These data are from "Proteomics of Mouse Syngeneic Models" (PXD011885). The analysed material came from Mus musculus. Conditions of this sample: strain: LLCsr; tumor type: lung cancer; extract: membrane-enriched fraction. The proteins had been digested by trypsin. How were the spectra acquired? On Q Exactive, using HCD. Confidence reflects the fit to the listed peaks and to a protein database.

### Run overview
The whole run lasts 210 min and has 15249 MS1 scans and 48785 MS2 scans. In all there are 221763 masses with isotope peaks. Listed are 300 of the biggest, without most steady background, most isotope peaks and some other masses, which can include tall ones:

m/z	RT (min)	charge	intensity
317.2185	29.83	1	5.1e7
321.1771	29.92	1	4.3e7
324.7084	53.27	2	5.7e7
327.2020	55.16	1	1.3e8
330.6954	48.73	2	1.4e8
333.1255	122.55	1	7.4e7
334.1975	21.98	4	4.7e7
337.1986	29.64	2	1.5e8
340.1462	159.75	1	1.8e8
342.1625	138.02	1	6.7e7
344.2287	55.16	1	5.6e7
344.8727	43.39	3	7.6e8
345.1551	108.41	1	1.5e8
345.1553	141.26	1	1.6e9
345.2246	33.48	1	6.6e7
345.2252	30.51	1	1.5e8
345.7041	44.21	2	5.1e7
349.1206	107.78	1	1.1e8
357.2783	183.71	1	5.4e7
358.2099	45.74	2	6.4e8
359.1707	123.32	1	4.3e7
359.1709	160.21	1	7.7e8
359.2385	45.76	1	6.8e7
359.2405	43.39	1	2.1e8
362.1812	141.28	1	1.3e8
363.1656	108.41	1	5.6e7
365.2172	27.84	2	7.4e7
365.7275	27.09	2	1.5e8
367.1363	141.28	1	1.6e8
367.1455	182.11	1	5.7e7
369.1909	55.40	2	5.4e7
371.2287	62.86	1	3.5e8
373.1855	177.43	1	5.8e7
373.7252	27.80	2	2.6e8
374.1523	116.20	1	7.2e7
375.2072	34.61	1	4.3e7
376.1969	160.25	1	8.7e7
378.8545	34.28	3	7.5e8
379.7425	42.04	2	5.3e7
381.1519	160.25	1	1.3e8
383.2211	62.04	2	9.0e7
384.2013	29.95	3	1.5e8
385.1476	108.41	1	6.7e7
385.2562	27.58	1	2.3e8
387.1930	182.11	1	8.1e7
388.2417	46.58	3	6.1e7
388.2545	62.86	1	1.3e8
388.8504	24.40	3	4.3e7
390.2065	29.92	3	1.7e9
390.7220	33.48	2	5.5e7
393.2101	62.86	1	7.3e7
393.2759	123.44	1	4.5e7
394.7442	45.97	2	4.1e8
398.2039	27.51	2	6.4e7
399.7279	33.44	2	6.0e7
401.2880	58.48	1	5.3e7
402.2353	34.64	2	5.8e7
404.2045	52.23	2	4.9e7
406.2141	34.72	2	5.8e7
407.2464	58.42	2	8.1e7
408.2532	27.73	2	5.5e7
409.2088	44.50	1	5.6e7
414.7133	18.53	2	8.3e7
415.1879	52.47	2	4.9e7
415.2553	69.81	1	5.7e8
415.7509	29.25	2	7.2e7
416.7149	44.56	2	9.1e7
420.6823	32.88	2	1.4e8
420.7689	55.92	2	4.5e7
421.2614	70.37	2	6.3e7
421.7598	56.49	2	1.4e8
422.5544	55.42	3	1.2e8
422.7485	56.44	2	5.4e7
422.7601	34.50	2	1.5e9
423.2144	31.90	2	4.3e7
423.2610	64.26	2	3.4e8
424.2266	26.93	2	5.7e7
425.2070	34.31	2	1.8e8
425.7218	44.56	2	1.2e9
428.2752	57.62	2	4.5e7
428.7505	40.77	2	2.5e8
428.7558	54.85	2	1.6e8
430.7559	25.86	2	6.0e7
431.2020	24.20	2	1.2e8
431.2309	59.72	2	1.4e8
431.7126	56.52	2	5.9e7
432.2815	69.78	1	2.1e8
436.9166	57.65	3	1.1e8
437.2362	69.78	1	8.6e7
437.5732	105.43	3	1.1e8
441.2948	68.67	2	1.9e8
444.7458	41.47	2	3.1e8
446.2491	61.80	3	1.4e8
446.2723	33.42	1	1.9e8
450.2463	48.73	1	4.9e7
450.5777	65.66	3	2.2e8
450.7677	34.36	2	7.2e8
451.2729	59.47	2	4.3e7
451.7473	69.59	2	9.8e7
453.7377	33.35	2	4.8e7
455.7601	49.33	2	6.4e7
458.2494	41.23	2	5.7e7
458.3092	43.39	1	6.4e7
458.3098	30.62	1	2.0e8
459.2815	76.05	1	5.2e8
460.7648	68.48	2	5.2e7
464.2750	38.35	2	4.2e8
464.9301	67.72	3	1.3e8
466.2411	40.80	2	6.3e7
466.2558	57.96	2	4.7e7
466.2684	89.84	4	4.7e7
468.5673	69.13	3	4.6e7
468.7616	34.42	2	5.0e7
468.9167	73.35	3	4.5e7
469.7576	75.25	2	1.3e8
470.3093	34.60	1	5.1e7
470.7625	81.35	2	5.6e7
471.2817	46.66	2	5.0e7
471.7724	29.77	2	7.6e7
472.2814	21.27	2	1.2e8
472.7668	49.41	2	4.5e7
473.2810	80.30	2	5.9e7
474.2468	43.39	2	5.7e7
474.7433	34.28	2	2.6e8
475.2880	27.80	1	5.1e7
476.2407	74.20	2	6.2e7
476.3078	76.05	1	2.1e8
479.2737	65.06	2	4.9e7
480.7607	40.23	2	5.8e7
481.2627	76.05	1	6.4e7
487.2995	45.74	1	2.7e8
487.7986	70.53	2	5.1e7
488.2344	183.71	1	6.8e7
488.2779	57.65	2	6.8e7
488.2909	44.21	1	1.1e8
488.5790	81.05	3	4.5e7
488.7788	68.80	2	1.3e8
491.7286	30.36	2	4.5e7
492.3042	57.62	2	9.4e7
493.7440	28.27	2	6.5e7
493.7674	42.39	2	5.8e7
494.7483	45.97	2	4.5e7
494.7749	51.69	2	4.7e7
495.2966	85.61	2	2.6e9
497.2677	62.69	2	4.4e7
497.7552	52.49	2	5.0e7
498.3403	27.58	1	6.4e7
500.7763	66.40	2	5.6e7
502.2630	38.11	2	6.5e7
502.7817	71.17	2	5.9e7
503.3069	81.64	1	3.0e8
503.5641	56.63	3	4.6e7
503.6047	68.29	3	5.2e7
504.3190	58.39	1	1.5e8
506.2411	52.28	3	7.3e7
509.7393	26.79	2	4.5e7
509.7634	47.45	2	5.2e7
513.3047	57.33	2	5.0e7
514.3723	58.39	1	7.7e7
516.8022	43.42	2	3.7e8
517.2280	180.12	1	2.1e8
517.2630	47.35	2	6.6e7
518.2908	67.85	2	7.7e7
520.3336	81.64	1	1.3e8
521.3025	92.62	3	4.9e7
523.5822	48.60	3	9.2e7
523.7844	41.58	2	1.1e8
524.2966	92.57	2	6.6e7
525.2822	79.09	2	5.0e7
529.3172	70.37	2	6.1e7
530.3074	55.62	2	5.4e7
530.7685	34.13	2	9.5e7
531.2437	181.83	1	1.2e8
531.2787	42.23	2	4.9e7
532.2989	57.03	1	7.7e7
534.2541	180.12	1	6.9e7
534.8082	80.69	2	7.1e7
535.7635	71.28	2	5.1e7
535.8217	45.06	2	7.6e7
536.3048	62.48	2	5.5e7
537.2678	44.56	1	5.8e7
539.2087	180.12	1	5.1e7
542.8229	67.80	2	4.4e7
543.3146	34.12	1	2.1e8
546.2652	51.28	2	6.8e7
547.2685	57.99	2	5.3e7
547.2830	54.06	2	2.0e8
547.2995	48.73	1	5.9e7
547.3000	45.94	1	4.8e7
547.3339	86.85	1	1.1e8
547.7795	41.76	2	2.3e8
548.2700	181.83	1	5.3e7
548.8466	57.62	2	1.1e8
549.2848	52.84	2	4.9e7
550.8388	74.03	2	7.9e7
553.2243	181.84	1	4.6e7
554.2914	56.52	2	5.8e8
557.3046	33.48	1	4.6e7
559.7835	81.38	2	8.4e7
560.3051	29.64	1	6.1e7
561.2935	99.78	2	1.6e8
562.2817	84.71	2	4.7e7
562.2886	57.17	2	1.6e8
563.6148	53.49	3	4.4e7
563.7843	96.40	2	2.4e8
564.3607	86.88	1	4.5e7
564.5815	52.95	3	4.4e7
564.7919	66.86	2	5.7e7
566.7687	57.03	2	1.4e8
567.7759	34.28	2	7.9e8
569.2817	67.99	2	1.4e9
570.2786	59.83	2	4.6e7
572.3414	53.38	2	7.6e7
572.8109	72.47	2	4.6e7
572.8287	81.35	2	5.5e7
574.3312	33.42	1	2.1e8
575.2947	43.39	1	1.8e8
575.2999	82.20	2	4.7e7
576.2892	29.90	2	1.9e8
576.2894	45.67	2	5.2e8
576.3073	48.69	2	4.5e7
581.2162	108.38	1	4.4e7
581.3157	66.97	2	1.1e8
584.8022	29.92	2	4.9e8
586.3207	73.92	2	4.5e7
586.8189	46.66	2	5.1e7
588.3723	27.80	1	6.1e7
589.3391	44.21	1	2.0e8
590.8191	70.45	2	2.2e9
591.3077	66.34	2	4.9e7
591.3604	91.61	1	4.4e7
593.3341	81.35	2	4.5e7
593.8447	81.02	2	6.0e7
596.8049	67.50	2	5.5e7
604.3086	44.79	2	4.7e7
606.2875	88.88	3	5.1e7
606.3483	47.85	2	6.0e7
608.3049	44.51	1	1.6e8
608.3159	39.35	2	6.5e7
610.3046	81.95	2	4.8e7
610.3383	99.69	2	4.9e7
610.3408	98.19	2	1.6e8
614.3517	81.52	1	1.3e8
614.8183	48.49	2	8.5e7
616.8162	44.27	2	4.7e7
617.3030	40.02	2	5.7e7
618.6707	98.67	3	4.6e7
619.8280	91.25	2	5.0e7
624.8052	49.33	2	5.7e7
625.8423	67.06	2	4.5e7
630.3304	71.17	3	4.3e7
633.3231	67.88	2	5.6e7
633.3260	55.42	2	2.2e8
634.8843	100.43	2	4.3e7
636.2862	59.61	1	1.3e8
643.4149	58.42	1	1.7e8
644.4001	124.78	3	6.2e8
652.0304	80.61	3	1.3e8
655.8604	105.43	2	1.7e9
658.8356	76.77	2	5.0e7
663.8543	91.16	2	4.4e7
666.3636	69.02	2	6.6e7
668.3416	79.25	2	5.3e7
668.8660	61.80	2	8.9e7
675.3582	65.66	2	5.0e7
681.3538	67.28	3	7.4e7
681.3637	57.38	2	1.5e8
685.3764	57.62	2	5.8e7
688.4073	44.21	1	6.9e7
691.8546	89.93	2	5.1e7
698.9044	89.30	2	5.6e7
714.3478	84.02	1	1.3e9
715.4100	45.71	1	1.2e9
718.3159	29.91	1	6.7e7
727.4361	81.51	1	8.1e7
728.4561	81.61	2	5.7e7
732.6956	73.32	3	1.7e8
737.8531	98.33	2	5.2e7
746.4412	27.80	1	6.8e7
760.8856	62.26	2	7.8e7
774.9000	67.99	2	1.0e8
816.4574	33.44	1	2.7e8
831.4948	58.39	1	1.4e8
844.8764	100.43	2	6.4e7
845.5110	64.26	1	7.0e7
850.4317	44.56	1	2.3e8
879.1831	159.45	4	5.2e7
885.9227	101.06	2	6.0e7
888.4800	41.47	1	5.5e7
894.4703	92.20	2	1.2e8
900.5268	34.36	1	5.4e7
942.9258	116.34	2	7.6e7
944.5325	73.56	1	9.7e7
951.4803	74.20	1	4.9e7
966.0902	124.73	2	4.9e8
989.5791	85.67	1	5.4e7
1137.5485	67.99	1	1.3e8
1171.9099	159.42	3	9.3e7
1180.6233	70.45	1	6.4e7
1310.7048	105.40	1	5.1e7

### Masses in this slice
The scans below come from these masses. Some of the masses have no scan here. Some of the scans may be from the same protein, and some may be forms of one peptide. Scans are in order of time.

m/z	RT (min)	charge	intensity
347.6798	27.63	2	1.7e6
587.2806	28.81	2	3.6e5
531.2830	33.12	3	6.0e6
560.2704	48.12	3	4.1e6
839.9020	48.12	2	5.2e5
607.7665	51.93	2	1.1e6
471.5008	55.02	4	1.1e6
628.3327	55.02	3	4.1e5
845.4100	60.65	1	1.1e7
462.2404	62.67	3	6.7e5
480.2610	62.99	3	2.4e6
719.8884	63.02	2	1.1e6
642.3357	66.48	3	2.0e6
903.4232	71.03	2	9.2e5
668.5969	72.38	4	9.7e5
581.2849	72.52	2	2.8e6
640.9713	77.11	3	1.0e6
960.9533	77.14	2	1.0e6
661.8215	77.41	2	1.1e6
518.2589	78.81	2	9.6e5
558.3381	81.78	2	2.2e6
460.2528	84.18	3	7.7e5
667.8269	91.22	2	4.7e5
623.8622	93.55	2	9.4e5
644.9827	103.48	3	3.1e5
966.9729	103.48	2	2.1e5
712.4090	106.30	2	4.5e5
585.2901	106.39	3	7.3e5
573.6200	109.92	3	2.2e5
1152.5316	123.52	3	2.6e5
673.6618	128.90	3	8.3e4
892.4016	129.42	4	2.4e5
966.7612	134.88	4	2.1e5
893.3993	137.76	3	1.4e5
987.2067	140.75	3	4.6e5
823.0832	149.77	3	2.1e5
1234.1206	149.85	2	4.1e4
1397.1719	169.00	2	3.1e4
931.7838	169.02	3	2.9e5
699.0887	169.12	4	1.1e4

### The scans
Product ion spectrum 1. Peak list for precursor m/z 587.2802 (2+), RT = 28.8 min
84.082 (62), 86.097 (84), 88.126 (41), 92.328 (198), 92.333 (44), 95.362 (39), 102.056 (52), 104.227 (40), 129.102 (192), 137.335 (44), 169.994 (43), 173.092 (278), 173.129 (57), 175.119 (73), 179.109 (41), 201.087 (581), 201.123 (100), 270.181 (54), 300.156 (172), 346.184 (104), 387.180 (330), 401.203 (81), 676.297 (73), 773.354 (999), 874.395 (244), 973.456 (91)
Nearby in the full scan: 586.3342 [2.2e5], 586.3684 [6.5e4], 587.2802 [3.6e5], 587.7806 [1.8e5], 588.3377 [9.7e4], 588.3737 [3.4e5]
Leading candidate: AEVTPSQDGNR
How sure: confident, 99%
Assigned peaks: 175.119 y1+, 346.184 y3+, 676.297 y6+, 773.354 y7+, 387.180 y7++, 874.395 y8+, 201.087 b2+, 300.156 b3+, 401.203 b4+, 173.092 a2+, 173.129 VT-CO internal, 201.123 VT internal, 102.056 E immonium

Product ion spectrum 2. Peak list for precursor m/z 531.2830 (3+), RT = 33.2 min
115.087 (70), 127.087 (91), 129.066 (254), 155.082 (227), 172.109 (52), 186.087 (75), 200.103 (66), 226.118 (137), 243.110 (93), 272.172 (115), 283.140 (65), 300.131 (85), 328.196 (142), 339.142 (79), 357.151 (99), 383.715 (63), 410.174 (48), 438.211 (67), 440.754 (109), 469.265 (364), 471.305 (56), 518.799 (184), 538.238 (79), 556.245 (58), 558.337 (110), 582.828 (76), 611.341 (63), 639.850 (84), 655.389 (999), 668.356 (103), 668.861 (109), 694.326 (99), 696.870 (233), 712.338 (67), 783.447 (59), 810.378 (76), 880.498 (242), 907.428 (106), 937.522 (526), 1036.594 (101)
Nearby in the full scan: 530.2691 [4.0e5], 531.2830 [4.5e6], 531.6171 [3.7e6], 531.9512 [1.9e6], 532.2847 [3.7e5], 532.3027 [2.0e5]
Leading candidate: AGAGGGGGAVGPQPSAKPR
How sure: confident, 99%
Assigned peaks: 272.172 y2+, 471.305 y4+, 558.337 y5+, 655.389 y6+, 328.196 y6++, 783.447 y7+, 880.498 y8+, 440.754 y8++, 937.522 y9+, 469.265 y9++, 1036.594 y10+, 518.799 y10++, 582.828 y12++, 611.341 y13++, 639.850 y14++, 668.356 y15++, 696.870 y16++, 129.066 b2+, 200.103 b3+, 556.245 b9+, 712.338 b11+, 383.715 y7-NH3++, 410.174 b7-H2O+, 538.238 b9-H2O+, 694.326 b11-H2O+, 172.109 a3+, 127.087 GP-CO internal, 155.082 GP internal, 186.087 GAG internal, 226.118 PQ internal, 243.110 GAGG internal, 283.140 GPQ internal, 668.861 y15++ 13C

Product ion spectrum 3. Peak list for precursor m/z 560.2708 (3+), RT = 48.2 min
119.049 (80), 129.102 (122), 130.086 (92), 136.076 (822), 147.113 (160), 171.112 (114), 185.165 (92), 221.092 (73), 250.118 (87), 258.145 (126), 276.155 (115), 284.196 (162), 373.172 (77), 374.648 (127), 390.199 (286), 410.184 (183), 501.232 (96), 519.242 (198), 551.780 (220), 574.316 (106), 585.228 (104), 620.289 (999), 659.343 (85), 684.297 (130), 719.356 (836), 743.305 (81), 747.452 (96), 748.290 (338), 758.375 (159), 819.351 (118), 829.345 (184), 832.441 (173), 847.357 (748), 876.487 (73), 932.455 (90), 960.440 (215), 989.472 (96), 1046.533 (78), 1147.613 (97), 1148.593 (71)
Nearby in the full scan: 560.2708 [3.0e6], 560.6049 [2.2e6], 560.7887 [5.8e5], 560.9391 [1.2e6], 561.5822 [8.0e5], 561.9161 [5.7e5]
Leading candidate: YGSSHTDVIVTENEK
How sure: confident, 99%
Assigned peaks: 147.113 y1+, 276.155 y2+, 390.199 y3+, 519.242 y4+, 620.289 y5+, 719.356 y6+, 832.441 y7+, 1046.533 y9+, 758.375 y14++, 221.092 b2+, 748.290 b7+, 374.648 b7++, 847.357 b8+, 960.440 b9+, 129.102 y1-H2O+, 130.086 y1-NH3+, 258.145 y2-H2O+, 373.172 y3-NH3+, 501.232 y4-H2O+, 829.345 b8-H2O+, 136.076 Y immonium

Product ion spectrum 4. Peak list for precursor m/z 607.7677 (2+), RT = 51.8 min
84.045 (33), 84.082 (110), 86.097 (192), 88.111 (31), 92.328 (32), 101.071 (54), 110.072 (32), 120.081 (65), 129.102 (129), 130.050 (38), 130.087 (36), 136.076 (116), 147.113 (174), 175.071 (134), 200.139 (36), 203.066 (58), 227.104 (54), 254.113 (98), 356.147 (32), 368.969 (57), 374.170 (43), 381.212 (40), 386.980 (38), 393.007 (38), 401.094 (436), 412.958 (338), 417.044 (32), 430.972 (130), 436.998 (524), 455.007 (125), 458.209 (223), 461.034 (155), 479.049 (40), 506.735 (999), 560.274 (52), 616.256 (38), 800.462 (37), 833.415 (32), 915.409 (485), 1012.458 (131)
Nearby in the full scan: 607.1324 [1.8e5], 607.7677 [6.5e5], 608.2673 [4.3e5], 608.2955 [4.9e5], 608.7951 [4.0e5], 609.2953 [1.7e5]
Leading candidate: DSPPEEYSYK
How sure: probable, 90%
Assigned peaks: 147.113 y1+, 560.274 y4+, 915.409 y7+, 458.209 y7++, 1012.458 y8+, 506.735 y8++, 203.066 b2+, 129.102 y1-H2O+, 130.087 y1-NH3+, 175.071 a2+, 227.104 PE internal, 356.147 PEE internal, 84.045 E-H2O immonium, 84.082 K-NH3 immonium, 136.076 Y immonium

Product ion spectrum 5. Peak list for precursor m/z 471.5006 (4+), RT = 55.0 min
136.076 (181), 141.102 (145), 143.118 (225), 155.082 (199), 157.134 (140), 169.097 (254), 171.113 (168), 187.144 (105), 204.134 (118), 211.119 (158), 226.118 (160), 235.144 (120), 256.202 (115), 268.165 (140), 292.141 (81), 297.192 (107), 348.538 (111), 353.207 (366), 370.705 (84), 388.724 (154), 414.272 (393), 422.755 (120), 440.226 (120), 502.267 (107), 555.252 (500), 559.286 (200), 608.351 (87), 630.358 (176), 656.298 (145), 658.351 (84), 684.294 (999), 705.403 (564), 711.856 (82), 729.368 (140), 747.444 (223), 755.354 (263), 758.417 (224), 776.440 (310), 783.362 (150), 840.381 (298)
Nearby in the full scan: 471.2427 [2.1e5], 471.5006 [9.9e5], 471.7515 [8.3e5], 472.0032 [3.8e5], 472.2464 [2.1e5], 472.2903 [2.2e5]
Leading candidate: ARPDDEVGPAVAPGHPLGK
How sure: confident, 99%
Assigned peaks: 204.134 y2+, 414.272 y4+, 608.351 y6+, 705.403 y7+, 353.207 y7++, 776.440 y8+, 388.724 y8++, 348.538 y11+++, 440.226 b4+, 555.252 b5+, 684.294 b6+, 783.362 b7+, 840.381 b8+, 211.119 b2-NH3+, 656.298 a6+, 141.102 PA-CO internal, 143.118 AV-CO internal, 155.082 GP internal, 169.097 PA internal, 171.113 AV internal, 226.118 GPA internal, 268.165 PAV internal, 292.141 PGH internal

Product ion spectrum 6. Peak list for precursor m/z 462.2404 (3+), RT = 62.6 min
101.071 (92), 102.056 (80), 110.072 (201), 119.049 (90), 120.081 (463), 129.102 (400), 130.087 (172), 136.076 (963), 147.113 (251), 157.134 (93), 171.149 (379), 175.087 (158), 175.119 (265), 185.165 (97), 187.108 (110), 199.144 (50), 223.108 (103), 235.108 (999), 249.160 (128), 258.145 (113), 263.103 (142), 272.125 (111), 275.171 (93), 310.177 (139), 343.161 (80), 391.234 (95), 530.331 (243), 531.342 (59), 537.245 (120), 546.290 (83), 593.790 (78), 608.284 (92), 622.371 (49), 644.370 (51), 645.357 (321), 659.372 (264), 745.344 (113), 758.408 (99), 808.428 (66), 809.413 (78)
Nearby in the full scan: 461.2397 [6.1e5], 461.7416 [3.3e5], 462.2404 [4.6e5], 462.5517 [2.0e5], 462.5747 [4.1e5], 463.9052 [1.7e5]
Leading candidate: VVIDNVHGC[Carbamidomethyl]PFK
How sure: confident, 99%
Assigned peaks: 147.113 y1+, 391.234 y3+, 608.284 y5+, 745.344 y6+, 537.245 y9++, 593.790 y10++, 199.144 b2+, 129.102 y1-H2O+, 130.087 y1-NH3+, 171.149 a2+, 343.161 IDN internal, 110.072 H immonium, 120.081 F immonium

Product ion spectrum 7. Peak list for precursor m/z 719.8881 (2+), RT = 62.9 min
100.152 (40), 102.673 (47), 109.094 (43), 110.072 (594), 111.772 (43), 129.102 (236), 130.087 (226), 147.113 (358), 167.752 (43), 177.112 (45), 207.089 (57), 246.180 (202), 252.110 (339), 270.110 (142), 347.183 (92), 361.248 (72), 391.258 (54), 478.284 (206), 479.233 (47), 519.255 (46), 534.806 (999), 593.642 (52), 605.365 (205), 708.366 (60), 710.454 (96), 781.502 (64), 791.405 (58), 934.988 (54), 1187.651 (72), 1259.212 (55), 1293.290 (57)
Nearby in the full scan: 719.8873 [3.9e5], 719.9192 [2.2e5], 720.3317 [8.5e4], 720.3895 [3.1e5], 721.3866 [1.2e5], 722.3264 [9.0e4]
Leading candidate: HNINTGLTNIDVK
How sure: probable, 90%
Assigned peaks: 147.113 y1+, 246.180 y2+, 1187.651 y11+, 252.110 b2+, 479.233 b4+, 129.102 y1-H2O+, 130.087 y1-NH3+, 347.183 b3-H2O+, 110.072 H immonium

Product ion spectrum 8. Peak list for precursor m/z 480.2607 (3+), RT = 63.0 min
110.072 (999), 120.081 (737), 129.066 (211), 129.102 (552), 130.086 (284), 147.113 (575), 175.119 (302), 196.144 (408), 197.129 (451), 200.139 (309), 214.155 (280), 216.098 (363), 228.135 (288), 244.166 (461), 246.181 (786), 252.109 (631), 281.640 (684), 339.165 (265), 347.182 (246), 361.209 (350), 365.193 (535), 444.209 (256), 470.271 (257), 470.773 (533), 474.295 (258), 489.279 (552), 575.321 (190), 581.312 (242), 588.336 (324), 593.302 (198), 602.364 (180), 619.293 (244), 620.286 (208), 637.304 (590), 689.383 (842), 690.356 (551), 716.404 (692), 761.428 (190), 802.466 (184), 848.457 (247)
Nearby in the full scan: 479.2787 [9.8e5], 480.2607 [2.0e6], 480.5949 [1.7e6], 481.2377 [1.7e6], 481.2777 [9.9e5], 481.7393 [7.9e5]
The same neutral mass as scan 7, at another charge and at about the same time. Shared peaks include that scan's b2+, y1+ and y2+.
Leading candidate: HNINTGLTNIDVK
How sure: confident, 99%
Assigned peaks: 147.113 y1+, 246.181 y2+, 361.209 y3+, 474.295 y4+, 588.336 y5+, 689.383 y6+, 802.466 y7+, 252.109 b2+, 365.193 b3+, 637.304 b6+, 129.102 y1-H2O+, 130.086 y1-NH3+, 347.182 b3-H2O+, 281.640 b5-H2O++, 619.293 b6-H2O+, 200.139 NI-CO internal, 216.098 NT internal, 228.135 NI internal, 444.209 TNID internal, 110.072 H immonium

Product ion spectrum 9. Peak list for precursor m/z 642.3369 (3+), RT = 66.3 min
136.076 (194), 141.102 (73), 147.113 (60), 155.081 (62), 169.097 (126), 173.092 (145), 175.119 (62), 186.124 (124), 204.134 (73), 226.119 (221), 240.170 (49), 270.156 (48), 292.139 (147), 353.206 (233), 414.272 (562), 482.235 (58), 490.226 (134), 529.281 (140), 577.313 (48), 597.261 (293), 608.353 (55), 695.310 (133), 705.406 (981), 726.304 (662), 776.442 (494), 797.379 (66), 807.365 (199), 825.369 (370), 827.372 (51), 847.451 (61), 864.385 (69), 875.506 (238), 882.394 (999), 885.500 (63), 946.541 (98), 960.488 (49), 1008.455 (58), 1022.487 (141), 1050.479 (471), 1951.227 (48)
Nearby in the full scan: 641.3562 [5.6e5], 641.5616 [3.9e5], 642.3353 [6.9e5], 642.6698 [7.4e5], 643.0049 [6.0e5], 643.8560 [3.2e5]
Compared with scan 5, this peptide measures about 42.02 Da heavier. Shared peaks include that scan's y2+, y4+, y6+, y7+, y7++ and y8+. Shifted by that mass: that scan's b4+ to 482.235, b5+ to 597.261, b6+ to 726.304, b7+ to 825.369, b8+ to 882.394.
Leading candidate: [Acetyl]-ARPDDEVGPAVAPGHPLGK
How sure: confident, 99%
Assigned peaks: 147.113 y1+, 204.134 y2+, 414.272 y4+, 608.353 y6+, 705.406 y7+, 353.206 y7++, 776.442 y8+, 875.506 y9+, 946.541 y10+, 270.156 b2+, 482.235 b4+, 597.261 b5+, 726.304 b6+, 825.369 b7+, 882.394 b8+, 490.226 b9++, 1050.479 b10+, 186.124 y2-H2O+, 807.365 b7-H2O+, 864.385 b8-H2O+, 797.379 a7+, 1022.487 a10+, 141.102 PA-CO internal, 155.081 GP internal, 169.097 PA internal, 226.119 GPA internal, 292.139 PGH internal

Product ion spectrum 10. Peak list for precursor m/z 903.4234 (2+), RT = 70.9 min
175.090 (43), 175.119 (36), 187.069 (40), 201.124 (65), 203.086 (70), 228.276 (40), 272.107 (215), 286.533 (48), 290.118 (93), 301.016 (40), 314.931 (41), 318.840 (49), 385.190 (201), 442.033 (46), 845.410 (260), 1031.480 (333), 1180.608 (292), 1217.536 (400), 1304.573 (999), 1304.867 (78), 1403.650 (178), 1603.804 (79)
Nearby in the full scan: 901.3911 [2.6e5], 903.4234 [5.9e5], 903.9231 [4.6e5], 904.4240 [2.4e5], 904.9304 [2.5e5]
Leading candidate: AMSLVSGEGEGEQNEIR
How sure: confident, 99%
Assigned peaks: 175.119 y1+, 845.410 y7+, 1031.480 y9+, 1217.536 y11+, 1304.573 y12+, 1403.650 y13+, 203.086 b2+, 290.118 b3+, 272.107 b3-H2O+, 385.190 b4-H2O+, 175.090 a2+, 201.124 SL internal

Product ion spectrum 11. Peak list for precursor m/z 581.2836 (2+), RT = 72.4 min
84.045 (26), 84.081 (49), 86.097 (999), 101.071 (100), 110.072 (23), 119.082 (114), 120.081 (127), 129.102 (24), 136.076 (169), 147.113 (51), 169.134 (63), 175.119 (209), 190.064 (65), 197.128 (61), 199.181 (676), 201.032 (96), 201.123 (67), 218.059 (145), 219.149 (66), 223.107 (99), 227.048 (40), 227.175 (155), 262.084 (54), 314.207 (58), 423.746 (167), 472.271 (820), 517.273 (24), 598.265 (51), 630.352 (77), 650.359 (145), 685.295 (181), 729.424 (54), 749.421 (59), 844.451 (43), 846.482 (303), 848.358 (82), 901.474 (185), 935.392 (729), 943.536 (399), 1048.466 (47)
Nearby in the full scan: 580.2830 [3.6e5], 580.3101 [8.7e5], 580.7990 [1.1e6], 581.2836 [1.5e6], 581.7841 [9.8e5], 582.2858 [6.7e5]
Leading candidate: LISYSYMER
How sure: confident, 99%
Assigned peaks: 175.119 y1+, 598.265 y4+, 685.295 y5+, 848.358 y6+, 935.392 y7+, 1048.466 y8+, 227.175 b2+, 314.207 b3+, 199.181 a2+, 201.123 IS internal, 84.045 E-H2O immonium, 86.097 L/I immonium, 136.076 Y immonium

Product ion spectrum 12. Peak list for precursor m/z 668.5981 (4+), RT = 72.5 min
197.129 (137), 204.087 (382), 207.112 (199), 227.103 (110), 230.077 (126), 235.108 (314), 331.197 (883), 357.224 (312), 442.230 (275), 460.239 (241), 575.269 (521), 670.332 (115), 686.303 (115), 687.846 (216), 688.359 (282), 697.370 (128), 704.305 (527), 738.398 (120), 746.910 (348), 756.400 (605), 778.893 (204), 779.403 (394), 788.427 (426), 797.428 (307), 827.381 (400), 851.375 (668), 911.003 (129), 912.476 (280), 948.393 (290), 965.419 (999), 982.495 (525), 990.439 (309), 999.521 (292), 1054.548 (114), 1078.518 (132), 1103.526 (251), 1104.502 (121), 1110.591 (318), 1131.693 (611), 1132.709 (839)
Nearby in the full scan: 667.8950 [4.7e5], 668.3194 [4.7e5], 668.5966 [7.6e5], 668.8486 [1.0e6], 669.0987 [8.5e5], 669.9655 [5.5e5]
Leading candidate: VTRPNTSPEKPVSVTINFEDEPSK
How sure: confident, 99%
Assigned peaks: 331.197 y3+, 460.239 y4+, 575.269 y5+, 704.305 y6+, 851.375 y7+, 965.419 y8+, 357.224 b3+, 756.400 b7+, 982.495 b9+, 1110.591 b10+, 697.370 b13++, 746.910 b14++, 797.428 b15++, 911.003 b17++, 442.230 y4-H2O+, 686.303 y6-H2O+, 948.393 y8-NH3+, 788.427 b15-H2O++, 197.129 PV internal, 227.103 PE internal

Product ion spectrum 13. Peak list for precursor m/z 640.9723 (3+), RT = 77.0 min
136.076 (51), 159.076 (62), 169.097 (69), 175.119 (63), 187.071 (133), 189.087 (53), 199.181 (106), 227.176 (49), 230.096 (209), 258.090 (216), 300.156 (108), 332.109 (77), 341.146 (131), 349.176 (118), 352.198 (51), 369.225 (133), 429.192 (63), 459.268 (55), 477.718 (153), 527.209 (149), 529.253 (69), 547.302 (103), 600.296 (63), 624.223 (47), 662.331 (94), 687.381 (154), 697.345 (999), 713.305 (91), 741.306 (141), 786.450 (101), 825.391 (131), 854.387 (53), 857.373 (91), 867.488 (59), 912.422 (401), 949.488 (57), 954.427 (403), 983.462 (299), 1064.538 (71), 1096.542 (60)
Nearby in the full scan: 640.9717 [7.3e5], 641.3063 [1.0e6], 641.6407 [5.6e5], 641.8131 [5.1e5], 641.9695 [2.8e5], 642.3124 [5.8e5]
Leading candidate: LLPAGDGEDVPC[Carbamidomethyl]PAC[Carbamidomethyl]PPR
How sure: probable, 90%
Assigned peaks: 175.119 y1+, 369.225 y3+, 529.253 y4+, 600.296 y5+, 697.345 y6+, 349.176 y6++, 857.373 y7+, 429.192 y7++, 954.427 y8+, 477.718 y8++, 227.176 b2+, 352.198 y3-NH3+, 199.181 a2+, 169.097 PA internal, 230.096 PC[Carbamidomethyl]-CO internal, 258.090 PC[Carbamidomethyl] internal, 341.146 PAGD internal, 527.209 PAGDGE internal
Probably co-isolated: GELASYDMQLR (2+), giving 187.071 b2+, 300.156 b3+, 547.302 y4+, 662.331 y5+, 825.391 y6+, 912.422 y7+, 983.462 y8+, 1096.542 y9+

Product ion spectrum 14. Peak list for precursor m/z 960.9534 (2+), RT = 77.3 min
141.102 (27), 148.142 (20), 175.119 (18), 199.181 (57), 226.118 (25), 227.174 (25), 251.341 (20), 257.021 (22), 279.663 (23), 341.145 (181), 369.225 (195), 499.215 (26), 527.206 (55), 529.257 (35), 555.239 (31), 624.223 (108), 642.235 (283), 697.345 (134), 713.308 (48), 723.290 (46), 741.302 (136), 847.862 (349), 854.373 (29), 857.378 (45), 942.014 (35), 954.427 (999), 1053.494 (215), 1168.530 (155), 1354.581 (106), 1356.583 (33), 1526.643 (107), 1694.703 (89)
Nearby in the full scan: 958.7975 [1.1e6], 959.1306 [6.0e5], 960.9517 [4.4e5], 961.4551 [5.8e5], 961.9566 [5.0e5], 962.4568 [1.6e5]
Same neutral mass as scan 13, in a different charge state and at about the same time. Recurring here: that scan's b2+, y1+, y3+, y4+, y6+, y7+ and y8+.
Leading candidate: LLPAGDGEDVPC[Carbamidomethyl]PAC[Carbamidomethyl]PPR
How sure: confident, 99%
Assigned peaks: 175.119 y1+, 369.225 y3+, 529.257 y4+, 697.345 y6+, 857.378 y7+, 954.427 y8+, 1053.494 y9+, 1168.530 y10+, 1354.581 y12+, 1526.643 y14+, 1694.703 y16+, 847.862 y16++, 227.174 b2+, 199.181 a2+, 226.118 PAG internal, 341.145 PAGD internal, 527.206 PAGDGE internal

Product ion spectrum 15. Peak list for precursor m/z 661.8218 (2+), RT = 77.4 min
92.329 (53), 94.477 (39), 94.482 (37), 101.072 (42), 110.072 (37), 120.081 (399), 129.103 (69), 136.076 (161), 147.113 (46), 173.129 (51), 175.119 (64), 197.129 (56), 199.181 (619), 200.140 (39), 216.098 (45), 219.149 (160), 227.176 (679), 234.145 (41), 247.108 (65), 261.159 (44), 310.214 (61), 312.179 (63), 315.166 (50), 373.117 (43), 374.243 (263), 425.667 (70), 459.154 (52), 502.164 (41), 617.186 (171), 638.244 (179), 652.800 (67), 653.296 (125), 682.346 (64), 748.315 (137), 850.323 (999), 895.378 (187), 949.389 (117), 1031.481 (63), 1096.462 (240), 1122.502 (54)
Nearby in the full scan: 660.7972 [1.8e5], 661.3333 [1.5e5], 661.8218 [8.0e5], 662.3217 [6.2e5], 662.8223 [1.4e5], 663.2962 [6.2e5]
Leading candidate: IIFVPDC[Carbamidomethyl]EDSK
How sure: confident, 99%
Assigned peaks: 147.113 y1+, 234.145 y2+, 638.244 y5+, 850.323 y7+, 425.667 y7++, 949.389 y8+, 1096.462 y9+, 227.176 b2+, 374.243 b3+, 129.103 y1-H2O+, 199.181 a2+, 653.296 precursor-NH3++, 197.129 VP internal, 261.159 IF internal, 373.117 PDC[Carbamidomethyl] internal, 502.164 PDC[Carbamidomethyl]E internal, 617.186 PDC[Carbamidomethyl]ED internal, 120.081 F immonium

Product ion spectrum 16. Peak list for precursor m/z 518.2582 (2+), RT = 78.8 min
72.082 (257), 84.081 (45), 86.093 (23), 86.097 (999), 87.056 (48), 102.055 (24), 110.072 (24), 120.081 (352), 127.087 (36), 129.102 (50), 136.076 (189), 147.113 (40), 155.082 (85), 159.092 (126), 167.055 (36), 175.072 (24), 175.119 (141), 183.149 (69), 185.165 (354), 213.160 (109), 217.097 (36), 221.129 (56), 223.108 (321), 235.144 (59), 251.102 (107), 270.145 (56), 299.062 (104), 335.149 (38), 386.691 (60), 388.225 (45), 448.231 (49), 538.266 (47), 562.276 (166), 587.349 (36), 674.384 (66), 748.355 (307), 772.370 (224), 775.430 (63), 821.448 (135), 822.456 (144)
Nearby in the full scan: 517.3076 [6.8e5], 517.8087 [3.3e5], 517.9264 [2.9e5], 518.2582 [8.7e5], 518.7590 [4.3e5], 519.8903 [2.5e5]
Leading candidate: SSIWNLC[Carbamidomethyl]R
How sure: confident, 99%
Assigned peaks: 175.119 y1+, 335.149 y2+, 448.231 y3+, 562.276 y4+, 748.355 y5+, 175.072 b2+, 270.145 b3-H2O+, 86.097 L/I immonium, 87.056 N immonium, 159.092 W immonium

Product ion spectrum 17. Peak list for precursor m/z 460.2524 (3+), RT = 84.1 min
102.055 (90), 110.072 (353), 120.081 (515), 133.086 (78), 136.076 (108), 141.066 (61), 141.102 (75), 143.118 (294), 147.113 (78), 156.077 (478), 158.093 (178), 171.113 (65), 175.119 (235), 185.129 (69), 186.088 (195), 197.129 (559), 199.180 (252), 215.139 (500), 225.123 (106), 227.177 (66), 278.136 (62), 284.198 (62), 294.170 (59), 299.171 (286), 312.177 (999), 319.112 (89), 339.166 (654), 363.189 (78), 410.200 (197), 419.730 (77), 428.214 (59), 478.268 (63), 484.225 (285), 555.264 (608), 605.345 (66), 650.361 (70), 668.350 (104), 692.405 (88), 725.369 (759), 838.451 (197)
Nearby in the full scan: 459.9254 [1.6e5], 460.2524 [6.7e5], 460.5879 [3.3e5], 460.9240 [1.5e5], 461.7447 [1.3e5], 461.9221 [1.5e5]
Leading candidate: ELNALIGLAGDHR
How sure: confident, 99%
Assigned peaks: 175.119 y1+, 312.177 y2+, 484.225 y4+, 555.264 y5+, 278.136 y5++, 668.350 y6+, 725.369 y7+, 363.189 y7++, 838.451 y8+, 419.730 y8++, 428.214 b4+, 158.093 y1-NH3+, 294.170 y2-H2O+, 225.123 b2-H2O+, 339.166 b3-H2O+, 410.200 b4-H2O+, 102.055 a1+, 215.139 a2+, 143.118 IG-CO internal, 171.113 IG internal, 185.129 AL internal, 186.088 NA internal, 199.180 LI-CO internal, 227.177 LI internal, 284.198 LIG internal, 299.171 LNA internal, 110.072 H immonium

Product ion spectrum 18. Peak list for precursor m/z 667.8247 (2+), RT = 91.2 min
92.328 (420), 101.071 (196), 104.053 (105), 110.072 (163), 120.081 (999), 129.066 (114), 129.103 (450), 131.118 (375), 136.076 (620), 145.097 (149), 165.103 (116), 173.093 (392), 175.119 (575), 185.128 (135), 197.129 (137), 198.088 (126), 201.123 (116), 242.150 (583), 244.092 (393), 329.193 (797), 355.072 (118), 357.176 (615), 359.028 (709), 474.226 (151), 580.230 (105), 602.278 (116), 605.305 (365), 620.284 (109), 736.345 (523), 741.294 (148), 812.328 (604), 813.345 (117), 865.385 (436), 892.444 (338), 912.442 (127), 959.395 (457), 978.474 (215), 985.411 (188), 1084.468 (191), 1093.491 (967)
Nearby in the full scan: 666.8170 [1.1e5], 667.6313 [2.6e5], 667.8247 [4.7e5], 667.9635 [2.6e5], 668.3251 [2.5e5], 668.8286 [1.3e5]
Leading candidate: IQDLEMFEPGR
How sure: confident, 99%
Assigned peaks: 175.119 y1+, 329.193 y3+, 605.305 y5+, 736.345 y6+, 865.385 y7+, 978.474 y8+, 1093.491 y9+, 242.150 b2+, 357.176 b3+, 602.278 y10-H2O++, 244.092 QD internal, 101.071 Q immonium, 104.053 M immonium, 120.081 F immonium

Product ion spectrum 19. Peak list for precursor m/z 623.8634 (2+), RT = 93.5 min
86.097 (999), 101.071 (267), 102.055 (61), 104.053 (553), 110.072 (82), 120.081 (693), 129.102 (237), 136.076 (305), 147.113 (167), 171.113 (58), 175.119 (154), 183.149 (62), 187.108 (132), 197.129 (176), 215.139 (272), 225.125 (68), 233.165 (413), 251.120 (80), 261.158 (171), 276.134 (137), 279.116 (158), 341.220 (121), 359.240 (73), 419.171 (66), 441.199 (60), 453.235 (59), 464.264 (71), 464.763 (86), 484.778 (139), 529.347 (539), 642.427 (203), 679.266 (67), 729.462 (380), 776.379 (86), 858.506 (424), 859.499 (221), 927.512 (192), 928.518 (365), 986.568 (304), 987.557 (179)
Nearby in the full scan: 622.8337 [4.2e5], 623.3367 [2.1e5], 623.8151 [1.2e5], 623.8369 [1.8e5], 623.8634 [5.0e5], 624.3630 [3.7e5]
Leading candidate: IFQESIGLAIR
How sure: confident, 99%
Assigned peaks: 175.119 y1+, 359.240 y3+, 529.347 y5+, 642.427 y6+, 729.462 y7+, 858.506 y8+, 986.568 y9+, 261.158 b2+, 484.778 y9-H2O++, 233.165 a2+, 171.113 IG internal, 276.134 FQ internal, 86.097 L/I immonium, 101.071 Q immonium, 102.055 E immonium, 120.081 F immonium

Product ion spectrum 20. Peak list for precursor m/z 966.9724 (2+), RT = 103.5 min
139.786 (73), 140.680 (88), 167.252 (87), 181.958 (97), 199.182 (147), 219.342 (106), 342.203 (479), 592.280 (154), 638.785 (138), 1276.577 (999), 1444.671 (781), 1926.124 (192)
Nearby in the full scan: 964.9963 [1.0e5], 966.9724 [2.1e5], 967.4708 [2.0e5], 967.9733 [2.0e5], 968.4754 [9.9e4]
Leading candidate: LLDFPAPVC[Carbamidomethyl]AQEGLSC[Carbamidomethyl]R
How sure: probable, 90%
Assigned peaks: 592.280 y5+, 1276.577 y11+, 638.785 y11++, 1444.671 y13+, 342.203 b3+, 199.182 a2+

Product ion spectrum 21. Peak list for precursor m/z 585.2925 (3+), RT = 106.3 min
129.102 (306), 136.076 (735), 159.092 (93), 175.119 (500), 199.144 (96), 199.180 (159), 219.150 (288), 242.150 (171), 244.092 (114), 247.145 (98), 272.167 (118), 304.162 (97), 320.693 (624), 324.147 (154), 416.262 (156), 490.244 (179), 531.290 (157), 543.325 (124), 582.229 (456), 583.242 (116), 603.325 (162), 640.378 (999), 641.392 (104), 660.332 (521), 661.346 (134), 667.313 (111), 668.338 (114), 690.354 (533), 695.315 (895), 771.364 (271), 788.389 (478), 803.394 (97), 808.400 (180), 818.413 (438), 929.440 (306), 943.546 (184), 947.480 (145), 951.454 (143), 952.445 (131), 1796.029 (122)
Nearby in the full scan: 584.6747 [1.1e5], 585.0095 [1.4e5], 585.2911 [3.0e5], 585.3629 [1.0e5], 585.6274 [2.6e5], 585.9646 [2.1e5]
Leading candidate: HWEEILQQSLWER
How sure: confident, 99%
Assigned peaks: 175.119 y1+, 304.162 y2+, 490.244 y3+, 603.325 y4+, 690.354 y5+, 818.413 y6+, 324.147 b2+, 582.229 b4+, 695.315 b5+, 808.400 b6+, 929.440 y7-NH3+, 159.092 W immonium

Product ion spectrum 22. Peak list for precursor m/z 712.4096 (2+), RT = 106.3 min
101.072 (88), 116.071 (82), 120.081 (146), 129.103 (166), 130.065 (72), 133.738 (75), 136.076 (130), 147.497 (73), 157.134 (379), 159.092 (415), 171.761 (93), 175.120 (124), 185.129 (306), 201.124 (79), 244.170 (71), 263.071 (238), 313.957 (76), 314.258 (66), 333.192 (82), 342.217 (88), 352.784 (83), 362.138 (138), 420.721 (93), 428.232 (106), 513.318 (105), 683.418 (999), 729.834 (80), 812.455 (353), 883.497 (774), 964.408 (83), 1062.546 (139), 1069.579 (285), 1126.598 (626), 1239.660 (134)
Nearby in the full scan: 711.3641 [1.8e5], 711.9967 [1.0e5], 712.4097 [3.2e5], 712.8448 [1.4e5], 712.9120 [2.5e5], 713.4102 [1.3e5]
Leading candidate: AILGWAEPAVQLR
How sure: confident, 99%
Assigned peaks: 175.120 y1+, 683.418 y6+, 342.217 y6++, 812.455 y7+, 883.497 y8+, 1069.579 y9+, 1126.598 y10+, 1239.660 y11+, 185.129 b2+, 157.134 a2+, 428.232 LGWA internal, 101.072 Q immonium, 159.092 W immonium

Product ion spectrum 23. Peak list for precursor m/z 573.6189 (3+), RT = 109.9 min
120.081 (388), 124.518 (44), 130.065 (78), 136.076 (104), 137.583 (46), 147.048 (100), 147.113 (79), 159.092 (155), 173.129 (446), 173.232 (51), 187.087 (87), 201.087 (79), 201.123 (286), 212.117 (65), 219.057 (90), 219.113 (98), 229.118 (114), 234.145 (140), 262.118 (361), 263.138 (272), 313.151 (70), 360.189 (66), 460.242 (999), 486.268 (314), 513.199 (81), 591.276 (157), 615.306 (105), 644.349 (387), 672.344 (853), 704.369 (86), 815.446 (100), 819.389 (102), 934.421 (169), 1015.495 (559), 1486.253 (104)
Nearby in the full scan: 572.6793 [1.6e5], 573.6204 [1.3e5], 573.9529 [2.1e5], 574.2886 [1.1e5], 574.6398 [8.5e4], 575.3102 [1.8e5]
Leading candidate: RELSWLDDLMPESK
How sure: confident, 99%
Assigned peaks: 147.113 y1+, 234.145 y2+, 460.242 y4+, 591.276 y5+, 704.369 y6+, 819.389 y7+, 934.421 y8+, 486.268 b4+, 672.344 b5+, 1015.495 b8+, 644.349 a5+, 173.129 LS-CO internal, 201.123 LS internal, 229.118 LD internal, 159.092 W immonium

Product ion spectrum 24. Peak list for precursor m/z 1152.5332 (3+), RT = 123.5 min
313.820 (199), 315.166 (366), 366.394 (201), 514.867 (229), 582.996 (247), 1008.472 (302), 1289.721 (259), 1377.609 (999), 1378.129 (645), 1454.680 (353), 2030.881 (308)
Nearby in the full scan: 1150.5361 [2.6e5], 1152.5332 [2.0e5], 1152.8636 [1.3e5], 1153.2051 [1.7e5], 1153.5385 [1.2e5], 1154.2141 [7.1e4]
Leading candidate: NSILC[Carbamidomethyl]LPVDSDDLPLC[Carbamidomethyl]STPMMSPDHLQGDAR as its M+1 isotope
How sure: possible, 60%
Also possible: something unlisted - possible, 40%
Assigned peaks: 1008.472 y9+, 1454.680 y13+, 1377.609 y25++, 315.166 b3+

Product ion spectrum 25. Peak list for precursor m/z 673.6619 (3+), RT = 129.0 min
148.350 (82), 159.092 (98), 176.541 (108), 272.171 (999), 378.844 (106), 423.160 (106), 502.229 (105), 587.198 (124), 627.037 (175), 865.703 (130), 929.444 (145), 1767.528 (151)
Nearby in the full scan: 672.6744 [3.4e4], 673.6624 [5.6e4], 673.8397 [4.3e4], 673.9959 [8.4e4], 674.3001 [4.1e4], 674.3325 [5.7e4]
Leading candidate: DDLGPDRFSTLTDEPSPR as its M+1 isotope
How sure: unlikely, 35%
Also possible: something unlisted - likely, 65%
Assigned peaks: 272.171 y2+, 502.229 b9++

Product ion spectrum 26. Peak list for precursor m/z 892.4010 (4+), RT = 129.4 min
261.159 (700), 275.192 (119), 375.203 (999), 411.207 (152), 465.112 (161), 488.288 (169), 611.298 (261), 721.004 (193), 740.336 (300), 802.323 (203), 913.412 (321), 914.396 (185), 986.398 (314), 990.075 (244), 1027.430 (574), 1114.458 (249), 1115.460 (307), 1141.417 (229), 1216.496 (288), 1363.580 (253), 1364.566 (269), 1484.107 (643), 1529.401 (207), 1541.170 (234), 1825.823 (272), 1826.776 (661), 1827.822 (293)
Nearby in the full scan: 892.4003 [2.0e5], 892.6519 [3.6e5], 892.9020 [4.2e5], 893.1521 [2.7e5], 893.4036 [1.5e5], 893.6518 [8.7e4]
Leading candidate: VQFILGTEDDDEEHIPHDLFTEMDELC[Carbamidomethyl]YR
How sure: probable, 90%
Assigned peaks: 611.298 y4+, 740.336 y5+, 986.398 y7+, 1115.460 y8+, 1216.496 y9+, 1363.580 y10+, 1825.823 y14+, 913.412 y14++, 375.203 b3+, 488.288 b4+

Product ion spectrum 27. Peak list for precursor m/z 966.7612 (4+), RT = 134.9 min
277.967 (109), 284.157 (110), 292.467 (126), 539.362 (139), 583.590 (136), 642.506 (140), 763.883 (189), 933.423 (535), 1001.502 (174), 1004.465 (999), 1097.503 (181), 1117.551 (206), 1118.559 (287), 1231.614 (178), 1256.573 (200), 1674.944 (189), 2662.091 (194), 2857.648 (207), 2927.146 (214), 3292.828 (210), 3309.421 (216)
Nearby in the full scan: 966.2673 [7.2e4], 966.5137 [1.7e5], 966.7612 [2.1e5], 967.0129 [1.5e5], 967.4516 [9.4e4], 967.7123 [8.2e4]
Leading candidate: LVPQNGPEALNGGPGLGPLIAGAQGGPQALIAAEEETQAR as its M+2 isotope
How sure: unlikely, 30%
Also possible: LVPQN[Deamidated]GPEALNGGPGLGPLIAGAQGGPQALIAAEEETQAR as its M+1 isotope - unlikely, 15%; LVPQNGPEALN[Deamidated]GGPGLGPLIAGAQGGPQALIAAEEETQAR as its M+1 isotope - unlikely, 15%; something unlisted - possible, 40%
A deamidated peptide is hard to tell from a heavier isotope of the unmodified one.
Assigned peaks for the leading candidate: 933.423 y8+, 1004.465 y9+, 1117.551 y10+, 763.883 y14++, 1118.559 y10+ 13C

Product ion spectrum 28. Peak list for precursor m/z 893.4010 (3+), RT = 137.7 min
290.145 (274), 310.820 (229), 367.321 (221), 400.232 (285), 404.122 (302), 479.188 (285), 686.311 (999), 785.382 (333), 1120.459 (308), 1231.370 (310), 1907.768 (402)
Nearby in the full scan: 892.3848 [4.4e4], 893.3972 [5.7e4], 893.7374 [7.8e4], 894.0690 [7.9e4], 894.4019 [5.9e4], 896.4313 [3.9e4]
Leading candidate: C[Carbamidomethyl]QDMIMTELTNAGDDVVVFYNDK
How sure: possible, 60%
Also possible: something unlisted - possible, 40%
Assigned peaks: 686.311 y5+, 785.382 y6+, 404.122 b3+

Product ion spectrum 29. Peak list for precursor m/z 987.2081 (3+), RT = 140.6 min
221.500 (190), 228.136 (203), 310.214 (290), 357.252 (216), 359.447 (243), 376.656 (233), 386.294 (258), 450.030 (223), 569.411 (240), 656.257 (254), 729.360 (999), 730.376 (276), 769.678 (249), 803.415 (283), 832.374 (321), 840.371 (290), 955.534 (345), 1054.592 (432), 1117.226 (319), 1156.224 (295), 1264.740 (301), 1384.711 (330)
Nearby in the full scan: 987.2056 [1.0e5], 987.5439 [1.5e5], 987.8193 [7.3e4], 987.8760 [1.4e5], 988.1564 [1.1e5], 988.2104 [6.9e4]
Leading candidate: LEAPVLVAAPHSTFFDPIVLLPC[Carbamidomethyl]DLPK
How sure: possible, 60%
Also possible: something unlisted - possible, 40%
Assigned peaks: 357.252 y3+, 729.360 y6+, 955.534 y8+, 1054.592 y9+, 1264.740 y11+, 310.214 PVL internal

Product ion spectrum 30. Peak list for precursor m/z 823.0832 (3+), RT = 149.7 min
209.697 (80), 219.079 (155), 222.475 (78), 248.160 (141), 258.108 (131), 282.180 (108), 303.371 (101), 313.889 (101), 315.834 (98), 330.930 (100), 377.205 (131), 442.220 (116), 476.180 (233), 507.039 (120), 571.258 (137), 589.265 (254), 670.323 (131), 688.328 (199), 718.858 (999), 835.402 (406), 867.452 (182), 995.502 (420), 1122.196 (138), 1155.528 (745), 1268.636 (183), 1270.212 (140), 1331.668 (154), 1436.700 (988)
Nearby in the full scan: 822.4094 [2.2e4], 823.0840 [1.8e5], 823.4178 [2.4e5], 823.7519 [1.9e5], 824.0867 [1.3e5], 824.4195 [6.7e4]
Leading candidate: SMEQIVFPVPAIC[Carbamidomethyl]QFLTEETK
How sure: confident, 99%
Assigned peaks: 248.160 y2+, 377.205 y3+, 867.452 y7+, 995.502 y8+, 1155.528 y9+, 1268.636 y10+, 670.323 y11++, 1436.700 y12+, 718.858 y12++, 219.079 b2+, 476.180 b4+, 589.265 b5+, 688.328 b6+, 835.402 b7+, 571.258 b5-H2O+, 258.108 EQ internal, 282.180 PAI internal

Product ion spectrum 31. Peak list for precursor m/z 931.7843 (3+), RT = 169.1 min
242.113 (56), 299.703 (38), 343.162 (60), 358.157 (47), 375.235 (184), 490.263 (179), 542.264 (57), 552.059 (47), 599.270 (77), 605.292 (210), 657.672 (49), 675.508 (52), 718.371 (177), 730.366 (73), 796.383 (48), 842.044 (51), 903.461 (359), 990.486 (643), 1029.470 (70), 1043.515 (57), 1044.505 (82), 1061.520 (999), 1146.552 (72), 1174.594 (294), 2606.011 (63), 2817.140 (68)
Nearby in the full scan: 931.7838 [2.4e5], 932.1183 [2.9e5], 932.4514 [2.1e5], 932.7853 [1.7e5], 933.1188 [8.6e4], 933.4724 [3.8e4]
Leading candidate: ASTLDEIADMVLDNMIASGQLDDSIR
How sure: probable, 90%
Assigned peaks: 375.235 y3+, 490.263 y4+, 605.292 y5+, 718.371 y6+, 903.461 y8+, 990.486 y9+, 1061.520 y10+, 1174.594 y11+, 730.366 b7+, 1146.552 b11+, 1043.515 y10-H2O+, 1044.505 y10-NH3+, 242.113 b3-H2O+, 599.270 b6-H2O+, 1029.470 b10-H2O+, 343.162 LDN internal

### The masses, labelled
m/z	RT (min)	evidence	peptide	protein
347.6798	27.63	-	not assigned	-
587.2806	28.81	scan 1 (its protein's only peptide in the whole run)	AEVTPSQDGNR	Keap1 (rests on one peptide)
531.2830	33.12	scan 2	AGAGGGGGAVGPQPSAKPR	Cenpv
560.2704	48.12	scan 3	YGSSHTDVIVTENEK	Aldh18a1
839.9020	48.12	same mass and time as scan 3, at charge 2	YGSSHTDVIVTENEK	Aldh18a1
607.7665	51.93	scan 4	DSPPEEYSYK	Flvcr1
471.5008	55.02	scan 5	ARPDDEVGPAVAPGHPLGK	Flvcr1
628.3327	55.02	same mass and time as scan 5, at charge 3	ARPDDEVGPAVAPGHPLGK	Flvcr1
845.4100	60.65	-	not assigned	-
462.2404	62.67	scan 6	VVIDNVHGC[Carbamidomethyl]PFK	Fastkd2
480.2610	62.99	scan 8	HNINTGLTNIDVK	Flvcr1
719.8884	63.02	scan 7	HNINTGLTNIDVK	Flvcr1
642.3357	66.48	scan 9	[Acetyl]-ARPDDEVGPAVAPGHPLGK	Flvcr1
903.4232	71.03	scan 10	AMSLVSGEGEGEQNEIR	Itpr3
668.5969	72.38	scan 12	VTRPNTSPEKPVSVTINFEDEPSK	Slc4a7
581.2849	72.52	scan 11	LISYSYMER	Ephx1
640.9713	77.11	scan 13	LLPAGDGEDVPC[Carbamidomethyl]PAC[Carbamidomethyl]PPR	Flvcr1
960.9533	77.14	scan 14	LLPAGDGEDVPC[Carbamidomethyl]PAC[Carbamidomethyl]PPR	Flvcr1
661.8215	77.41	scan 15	IIFVPDC[Carbamidomethyl]EDSK	Il17ra
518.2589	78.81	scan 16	SSIWNLC[Carbamidomethyl]R	Flvcr1
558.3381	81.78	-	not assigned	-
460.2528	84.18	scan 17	ELNALIGLAGDHR	Efcab14
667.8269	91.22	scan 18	IQDLEMFEPGR	Il17ra
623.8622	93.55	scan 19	IFQESIGLAIR	Itpr3
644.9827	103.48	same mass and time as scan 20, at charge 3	LLDFPAPVC[Carbamidomethyl]AQEGLSC[Carbamidomethyl]R	Il17ra
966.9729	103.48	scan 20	LLDFPAPVC[Carbamidomethyl]AQEGLSC[Carbamidomethyl]R	Il17ra
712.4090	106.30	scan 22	AILGWAEPAVQLR	Il17ra
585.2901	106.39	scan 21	HWEEILQQSLWER	Opa1
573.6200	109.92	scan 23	RELSWLDDLMPESK	Slc4a7 (or a close relative)
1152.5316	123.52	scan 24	NSILC[Carbamidomethyl]LPVDSDDLPLC[Carbamidomethyl]STPMMSPDHLQGDAR as its M+1 isotope (uncertain)	Il17ra, if the peptide is right
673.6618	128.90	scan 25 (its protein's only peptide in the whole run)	DDLGPDRFSTLTDEPSPR as its M+1 isotope (only a guess)	Gapvd1, if the peptide is right (rests on one peptide)
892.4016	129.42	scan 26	VQFILGTEDDDEEHIPHDLFTEMDELC[Carbamidomethyl]YR	Slc4a7
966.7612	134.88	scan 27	LVPQNGPEALNGGPGLGPLIAGAQGGPQALIAAEEETQAR as its M+2 isotope (only a guess)	Flvcr1, if the peptide is right
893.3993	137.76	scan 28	C[Carbamidomethyl]QDMIMTELTNAGDDVVVFYNDK (uncertain)	Itpr3, if the peptide is right
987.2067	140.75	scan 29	LEAPVLVAAPHSTFFDPIVLLPC[Carbamidomethyl]DLPK (uncertain)	Lpcat4, if the peptide is right
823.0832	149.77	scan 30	SMEQIVFPVPAIC[Carbamidomethyl]QFLTEETK	Itpr3
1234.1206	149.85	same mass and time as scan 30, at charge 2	SMEQIVFPVPAIC[Carbamidomethyl]QFLTEETK	Itpr3
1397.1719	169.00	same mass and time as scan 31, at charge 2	ASTLDEIADMVLDNMIASGQLDDSIR	Slc4a7
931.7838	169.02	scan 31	ASTLDEIADMVLDNMIASGQLDDSIR	Slc4a7
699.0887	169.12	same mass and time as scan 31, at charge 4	ASTLDEIADMVLDNMIASGQLDDSIR	Slc4a7

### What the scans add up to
- Scans 4, 5, 7, 8, 9, 13, 14 and 16: 5 peptides of Choline/ethanolamine transporter FLVCR1 (Flvcr1, B2RXV4). These scans cover residues 2-20, 76-93, 318-335 and 524-536 of its 560 residues. Scan 27 may belong here too.
- Scans 10, 19 and 30: 3 peptides of Inositol 1,4,5-trisphosphate-gated calcium channel ITPR3 (Itpr3, P70227). These scans cover residues 1749-1759, 2131-2151 and 2606-2622 of its 2670 residues. Scan 28 may belong here too.
- Scans 12, 23, 26 and 31: 4 peptides of Sodium bicarbonate cotransporter 3 (Slc4a7, Q8BTY2). These scans cover residues 99-127, 185-210, 913-926 and 1002-1025 of its 1034 residues. 1 of the peptides could also come from a close relative.
- Scans 15, 18, 20 and 22: 4 peptides of Interleukin-17 receptor A (Il17ra, Q60943). These scans cover residues 35-51, 179-189, 459-471 and 539-549 of its 864 residues. Scan 24 may belong here too.